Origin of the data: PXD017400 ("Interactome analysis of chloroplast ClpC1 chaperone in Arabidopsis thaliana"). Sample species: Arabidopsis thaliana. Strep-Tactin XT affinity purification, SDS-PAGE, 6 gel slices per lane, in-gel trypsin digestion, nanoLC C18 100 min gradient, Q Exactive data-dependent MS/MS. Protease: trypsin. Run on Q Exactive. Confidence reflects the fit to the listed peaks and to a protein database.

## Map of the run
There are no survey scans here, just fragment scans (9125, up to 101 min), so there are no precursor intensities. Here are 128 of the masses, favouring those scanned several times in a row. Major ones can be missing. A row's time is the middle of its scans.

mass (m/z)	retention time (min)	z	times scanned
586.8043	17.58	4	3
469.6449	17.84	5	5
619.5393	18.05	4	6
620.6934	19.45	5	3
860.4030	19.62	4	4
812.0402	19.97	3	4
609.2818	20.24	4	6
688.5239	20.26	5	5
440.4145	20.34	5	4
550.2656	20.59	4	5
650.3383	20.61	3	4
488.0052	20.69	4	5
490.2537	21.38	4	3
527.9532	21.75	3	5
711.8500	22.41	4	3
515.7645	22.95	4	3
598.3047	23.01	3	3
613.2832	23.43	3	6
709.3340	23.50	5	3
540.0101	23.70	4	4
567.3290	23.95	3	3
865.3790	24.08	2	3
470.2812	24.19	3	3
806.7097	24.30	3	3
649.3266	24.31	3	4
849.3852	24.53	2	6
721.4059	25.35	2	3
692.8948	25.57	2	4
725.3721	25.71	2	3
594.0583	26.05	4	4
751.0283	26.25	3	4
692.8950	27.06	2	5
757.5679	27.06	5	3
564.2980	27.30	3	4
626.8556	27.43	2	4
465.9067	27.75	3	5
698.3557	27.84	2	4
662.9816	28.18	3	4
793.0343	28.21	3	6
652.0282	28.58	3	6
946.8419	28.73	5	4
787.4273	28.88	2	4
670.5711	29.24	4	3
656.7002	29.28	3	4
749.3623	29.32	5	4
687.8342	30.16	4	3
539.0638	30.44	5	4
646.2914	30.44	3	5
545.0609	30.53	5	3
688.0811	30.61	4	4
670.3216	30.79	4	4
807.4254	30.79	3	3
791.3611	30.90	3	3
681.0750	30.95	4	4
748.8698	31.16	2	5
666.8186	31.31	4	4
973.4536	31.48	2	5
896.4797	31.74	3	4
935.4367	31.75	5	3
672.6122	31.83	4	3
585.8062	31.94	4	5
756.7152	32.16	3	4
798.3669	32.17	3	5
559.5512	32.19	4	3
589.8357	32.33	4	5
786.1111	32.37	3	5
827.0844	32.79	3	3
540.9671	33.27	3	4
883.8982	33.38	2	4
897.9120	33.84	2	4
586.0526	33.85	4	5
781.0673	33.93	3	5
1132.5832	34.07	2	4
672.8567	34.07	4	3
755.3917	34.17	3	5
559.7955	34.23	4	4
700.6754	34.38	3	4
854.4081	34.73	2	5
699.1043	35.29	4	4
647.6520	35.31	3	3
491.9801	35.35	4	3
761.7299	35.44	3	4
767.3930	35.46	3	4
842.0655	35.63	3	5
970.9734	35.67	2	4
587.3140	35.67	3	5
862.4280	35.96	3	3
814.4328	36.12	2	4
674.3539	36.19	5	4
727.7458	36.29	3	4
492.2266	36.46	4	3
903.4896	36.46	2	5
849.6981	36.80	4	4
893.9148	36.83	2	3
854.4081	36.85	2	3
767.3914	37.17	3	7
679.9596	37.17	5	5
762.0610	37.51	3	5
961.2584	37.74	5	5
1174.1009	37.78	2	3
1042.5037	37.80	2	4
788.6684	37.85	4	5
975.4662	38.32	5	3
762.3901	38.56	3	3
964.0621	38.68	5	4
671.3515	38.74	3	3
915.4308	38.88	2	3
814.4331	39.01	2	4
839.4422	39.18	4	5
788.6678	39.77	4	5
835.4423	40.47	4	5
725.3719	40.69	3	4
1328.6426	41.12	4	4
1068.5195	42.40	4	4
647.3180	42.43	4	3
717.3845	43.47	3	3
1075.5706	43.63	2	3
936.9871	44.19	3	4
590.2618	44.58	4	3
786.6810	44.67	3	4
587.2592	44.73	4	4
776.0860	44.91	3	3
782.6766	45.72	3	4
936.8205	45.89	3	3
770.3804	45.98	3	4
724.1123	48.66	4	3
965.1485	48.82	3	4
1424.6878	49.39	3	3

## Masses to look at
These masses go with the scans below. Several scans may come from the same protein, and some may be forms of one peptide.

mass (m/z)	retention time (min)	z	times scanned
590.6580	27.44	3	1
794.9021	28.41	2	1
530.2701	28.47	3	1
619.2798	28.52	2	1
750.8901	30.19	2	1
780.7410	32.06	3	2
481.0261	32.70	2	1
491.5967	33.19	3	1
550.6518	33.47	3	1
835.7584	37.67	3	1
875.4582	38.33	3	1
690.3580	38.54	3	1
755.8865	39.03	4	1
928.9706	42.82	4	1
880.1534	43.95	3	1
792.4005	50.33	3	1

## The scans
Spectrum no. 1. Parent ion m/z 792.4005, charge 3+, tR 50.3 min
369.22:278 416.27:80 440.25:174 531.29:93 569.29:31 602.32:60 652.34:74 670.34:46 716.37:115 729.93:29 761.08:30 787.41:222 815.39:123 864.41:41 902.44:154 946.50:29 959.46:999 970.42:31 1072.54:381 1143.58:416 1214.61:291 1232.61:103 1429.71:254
Call: (fo)-VQLAETYLSQAALGDANADAIGR, moderate, 80%
Interpreted peaks:
- y10, 959.46
- y12, 1143.58
- y11, 1072.54
- y13, 1214.61
- b3, 369.22
- y15, 1429.71
- y8, 787.41
- b4, 440.25
- y9, 902.44
- b7-H2O, 815.39
- y7, 716.37
- b11, 1232.61
- y5, 531.29
- y4, 416.27
- b6-H2O, 652.34
- y6, 602.32
- b6, 670.34
- b5, 569.29
- b8, 946.50

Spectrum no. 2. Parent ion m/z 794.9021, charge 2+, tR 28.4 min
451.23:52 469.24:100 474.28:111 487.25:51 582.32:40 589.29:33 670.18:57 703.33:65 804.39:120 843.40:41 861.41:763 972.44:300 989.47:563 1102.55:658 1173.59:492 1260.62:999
Call: GSALSALQGTNDEIGR, very strong, 99%
Interpreted peaks:
- y12, 1260.62
- y8, 861.41
- y10, 1102.55
- y9, 989.47
- y11, 1173.59
- y9-NH3, 972.44
- y7, 804.39
- y4, 474.28
- b6-H2O, 469.24
- y6, 703.33
- b6, 487.25
- y8-H2O, 843.40
- b7-H2O, 582.32
- y5, 589.29

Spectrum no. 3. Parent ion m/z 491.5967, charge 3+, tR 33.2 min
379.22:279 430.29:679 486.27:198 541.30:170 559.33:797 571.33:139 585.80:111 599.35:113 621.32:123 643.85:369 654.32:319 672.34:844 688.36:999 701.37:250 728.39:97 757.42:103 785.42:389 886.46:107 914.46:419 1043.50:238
Call: ADVRETIEELAAR, very strong, 99%
Interpreted peaks:
- y6, 688.36
- b6, 672.34
- y5, 559.33
- b8, 914.46
- b7, 785.42
- y11++, 643.85
- b6-H2O, 654.32
- y12++, 701.37
- b9, 1043.50
- int(VRET), 486.27
- y5-H2O, 541.30
- y10-NH3++, 585.80
- a8, 886.46
- a7, 757.42

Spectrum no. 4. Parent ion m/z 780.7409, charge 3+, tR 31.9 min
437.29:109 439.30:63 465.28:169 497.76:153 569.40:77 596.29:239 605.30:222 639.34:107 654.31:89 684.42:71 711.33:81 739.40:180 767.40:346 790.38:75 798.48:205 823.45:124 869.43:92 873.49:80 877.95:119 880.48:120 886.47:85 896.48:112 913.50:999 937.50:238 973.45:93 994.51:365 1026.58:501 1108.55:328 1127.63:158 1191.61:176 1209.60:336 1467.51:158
Call: unidentified

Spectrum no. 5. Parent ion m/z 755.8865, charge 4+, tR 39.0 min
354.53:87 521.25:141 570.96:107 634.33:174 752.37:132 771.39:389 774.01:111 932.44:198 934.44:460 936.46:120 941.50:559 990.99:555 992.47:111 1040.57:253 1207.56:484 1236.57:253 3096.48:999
Call: LREDGSLIGVLSTEQSKTDDELLQMSR, strong, 90%
Interpreted peaks:
- b9, 941.50
- y17++, 990.99
- y10, 1207.56
- y16++, 934.44
- b7, 771.39
- b10, 1040.57
- y5, 634.33
- y4, 521.25

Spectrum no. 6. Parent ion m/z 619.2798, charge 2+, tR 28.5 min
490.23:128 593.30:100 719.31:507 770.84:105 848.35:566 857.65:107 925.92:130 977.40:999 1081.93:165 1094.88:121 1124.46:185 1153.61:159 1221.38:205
Call: LFEEGGDWER, very strong, 99%
Interpreted peaks:
- y8, 977.40
- y7, 848.35
- y6, 719.31
- y9, 1124.46

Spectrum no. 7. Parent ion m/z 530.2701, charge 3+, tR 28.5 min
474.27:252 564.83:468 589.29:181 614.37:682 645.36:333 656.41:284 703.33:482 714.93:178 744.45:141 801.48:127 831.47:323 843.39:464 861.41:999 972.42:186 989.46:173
Same neutral mass as scan 2, in a different charge state and at about the same time. Recurring here: scan 2's y4, y5, y6, y8 and y9.
Call: GSALSALQGTNDEIGR, strong, 90%
Interpreted peaks:
- y8, 861.41
- y6, 703.33
- y8-H2O, 843.39
- y4, 474.27
- y5, 589.29
- y9, 989.46

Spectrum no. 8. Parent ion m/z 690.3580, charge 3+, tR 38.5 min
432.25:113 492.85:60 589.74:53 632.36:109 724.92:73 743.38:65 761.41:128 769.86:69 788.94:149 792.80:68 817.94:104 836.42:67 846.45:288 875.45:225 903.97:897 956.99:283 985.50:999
Call: VYDDEVRK(cam)FVESLGVEK, very weak, 25%; alternatively VYDDE(cam)VRKFVESLGVEK, very weak, 10%
Interpreted peaks for the first candidate:
- y16++, 985.50
- y15++, 903.97
- y14++, 846.45
- y13++, 788.94
- y7, 761.41
- y4, 432.25
- y6, 632.36
- y7-H2O, 743.38

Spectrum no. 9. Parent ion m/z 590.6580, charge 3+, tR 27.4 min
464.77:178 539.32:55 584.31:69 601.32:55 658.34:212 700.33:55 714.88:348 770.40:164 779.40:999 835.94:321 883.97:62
Call: VLELNASDDRGINVVR, strong, 90%
Interpreted peaks:
- y14++, 779.40
- y13++, 714.88
- y15++, 835.94
- y12++, 658.34
- y8++, 464.77
- y14-H2O++, 770.40
- y11++, 601.32

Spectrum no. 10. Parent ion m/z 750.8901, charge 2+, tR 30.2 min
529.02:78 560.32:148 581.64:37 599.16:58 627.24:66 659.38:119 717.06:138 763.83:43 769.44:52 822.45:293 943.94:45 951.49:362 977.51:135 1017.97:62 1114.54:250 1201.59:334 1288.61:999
Call: VLSSYEYVSQGLR, very strong, 99%
Interpreted peaks:
- y11, 1288.61
- y8, 951.49
- y10, 1201.59
- y7, 822.45
- y9, 1114.54
- y5, 560.32
- y6, 659.38

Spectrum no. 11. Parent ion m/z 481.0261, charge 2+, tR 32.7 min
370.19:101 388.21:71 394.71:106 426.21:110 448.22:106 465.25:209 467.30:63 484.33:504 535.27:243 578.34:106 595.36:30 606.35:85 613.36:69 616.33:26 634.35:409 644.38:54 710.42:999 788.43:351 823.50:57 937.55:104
Call: unidentified

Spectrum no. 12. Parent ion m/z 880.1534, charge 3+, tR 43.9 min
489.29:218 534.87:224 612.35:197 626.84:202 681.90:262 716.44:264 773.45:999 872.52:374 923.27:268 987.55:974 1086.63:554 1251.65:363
Call: ILETYKGFEGLTSLVDVGGGIGATLK, weak, 60%
Interpreted peaks:
- y9, 773.45
- y11, 987.55
- y12, 1086.63
- y10, 872.52
- b11, 1251.65
- y8, 716.44

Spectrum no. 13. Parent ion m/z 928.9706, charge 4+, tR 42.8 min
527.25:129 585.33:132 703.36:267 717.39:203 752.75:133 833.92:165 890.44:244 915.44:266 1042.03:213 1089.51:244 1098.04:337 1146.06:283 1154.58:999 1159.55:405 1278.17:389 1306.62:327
Call: DKLLDGSGEPFFVLNSDVISEYPLKEM(ox)LEFHK, strong, 90%
Interpreted peaks:
- y19++, 1154.58
- b11, 1159.55
- y18++, 1098.04
- b12, 1306.62
- y19-NH3++, 1146.06
- b13++, 703.36
- b9, 915.44
- y18-NH3++, 1089.51
- y14++, 890.44
- y13++, 833.92
- b5, 585.33

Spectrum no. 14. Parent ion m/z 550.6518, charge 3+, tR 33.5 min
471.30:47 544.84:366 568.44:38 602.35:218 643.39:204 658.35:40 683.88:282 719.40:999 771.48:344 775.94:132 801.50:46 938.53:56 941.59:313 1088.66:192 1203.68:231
Call: VIAYDFGIKQNILR, very strong, 99%
Interpreted peaks:
- y12++, 719.40
- y9++, 544.84
- y6, 771.48
- y8, 941.59
- y11++, 683.88
- y10, 1203.68
- y10++, 602.35
- y5, 643.39
- y9, 1088.66
- y13++, 775.94
- y8++, 471.30

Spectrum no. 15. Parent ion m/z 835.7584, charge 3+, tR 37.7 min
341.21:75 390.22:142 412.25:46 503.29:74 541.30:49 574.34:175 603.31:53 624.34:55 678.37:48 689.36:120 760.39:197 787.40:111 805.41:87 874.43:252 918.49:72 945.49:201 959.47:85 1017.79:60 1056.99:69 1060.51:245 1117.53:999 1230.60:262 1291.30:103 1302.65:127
Call: VQLAETYLSQAALGDANADAIGRGT, very strong, 99%
Interpreted peaks:
- y12, 1117.53
- y13, 1230.60
- y9, 874.43
- y11, 1060.51
- y10, 945.49
- y8, 760.39
- y6, 574.34
- y7, 689.36
- b7-H2O, 787.40
- b7, 805.41
- y5, 503.29
- b8, 918.49
- b6-H2O, 624.34
- b5, 541.30
- b4, 412.25

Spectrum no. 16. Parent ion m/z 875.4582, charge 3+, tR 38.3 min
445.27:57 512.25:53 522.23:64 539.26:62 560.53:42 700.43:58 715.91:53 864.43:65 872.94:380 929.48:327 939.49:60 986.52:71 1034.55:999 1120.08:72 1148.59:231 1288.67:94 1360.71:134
Call: GLGTGGNPLLGEQAAEESKDAIANALK, strong, 90%
Interpreted peaks:
- y20++, 1034.55
- y17++, 872.94
- y18++, 929.48
- y23++, 1148.59
- y12, 1288.67
- y22++, 1120.08
- y17-NH3++, 864.43
- b7-H2O, 539.26
- y7, 700.43
- y4, 445.27

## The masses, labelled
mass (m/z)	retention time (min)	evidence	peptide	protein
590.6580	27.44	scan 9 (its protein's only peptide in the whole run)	VLELNASDDRGINVVR	RFC4 (rests on one peptide)
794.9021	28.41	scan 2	GSALSALQGTNDEIGR	TUFA
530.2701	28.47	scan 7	GSALSALQGTNDEIGR	TUFA
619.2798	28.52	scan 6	LFEEGGDWER	RPN7
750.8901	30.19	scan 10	VLSSYEYVSQGLR	RCA
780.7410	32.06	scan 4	unknown	-
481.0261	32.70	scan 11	unknown	-
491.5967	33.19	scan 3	ADVRETIEELAAR	At5g64460
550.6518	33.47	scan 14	VIAYDFGIKQNILR	CARA
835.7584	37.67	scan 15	VQLAETYLSQAALGDANADAIGRGT	RCA
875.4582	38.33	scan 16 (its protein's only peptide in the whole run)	GLGTGGNPLLGEQAAEESKDAIANALK	FTSZ1 (rests on one peptide)
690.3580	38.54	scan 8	VYDDEVRK(cam)FVESLGVEK (only a guess)	RCA, if the peptide is right
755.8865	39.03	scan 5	LREDGSLIGVLSTEQSKTDDELLQMSR	CARA
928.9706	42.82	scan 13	DKLLDGSGEPFFVLNSDVISEYPLKEM(ox)LEFHK	CYT1
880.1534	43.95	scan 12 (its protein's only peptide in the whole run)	ILETYKGFEGLTSLVDVGGGIGATLK (uncertain)	OMT1 (A0A178URF5), if the peptide is right (rests on one peptide)
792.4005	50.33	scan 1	(fo)-VQLAETYLSQAALGDANADAIGR (uncertain)	RCA, if the peptide is right

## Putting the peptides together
- Scans 5 and 14: 2 peptides of Carbamoyl phosphate synthase small chain, chloroplastic (CARA, Q9LVW7). These scans cover residues 175-201 and 244-257 of its 430 residues.
- Scans 10 and 15: 2 peptides of Ribulose bisphosphate carboxylase/oxygenase activase, chloroplastic (RCA, P10896). These scans cover residues 108-120 and 410-434 of its 474 residues. Scans 1 and 8 may belong here too.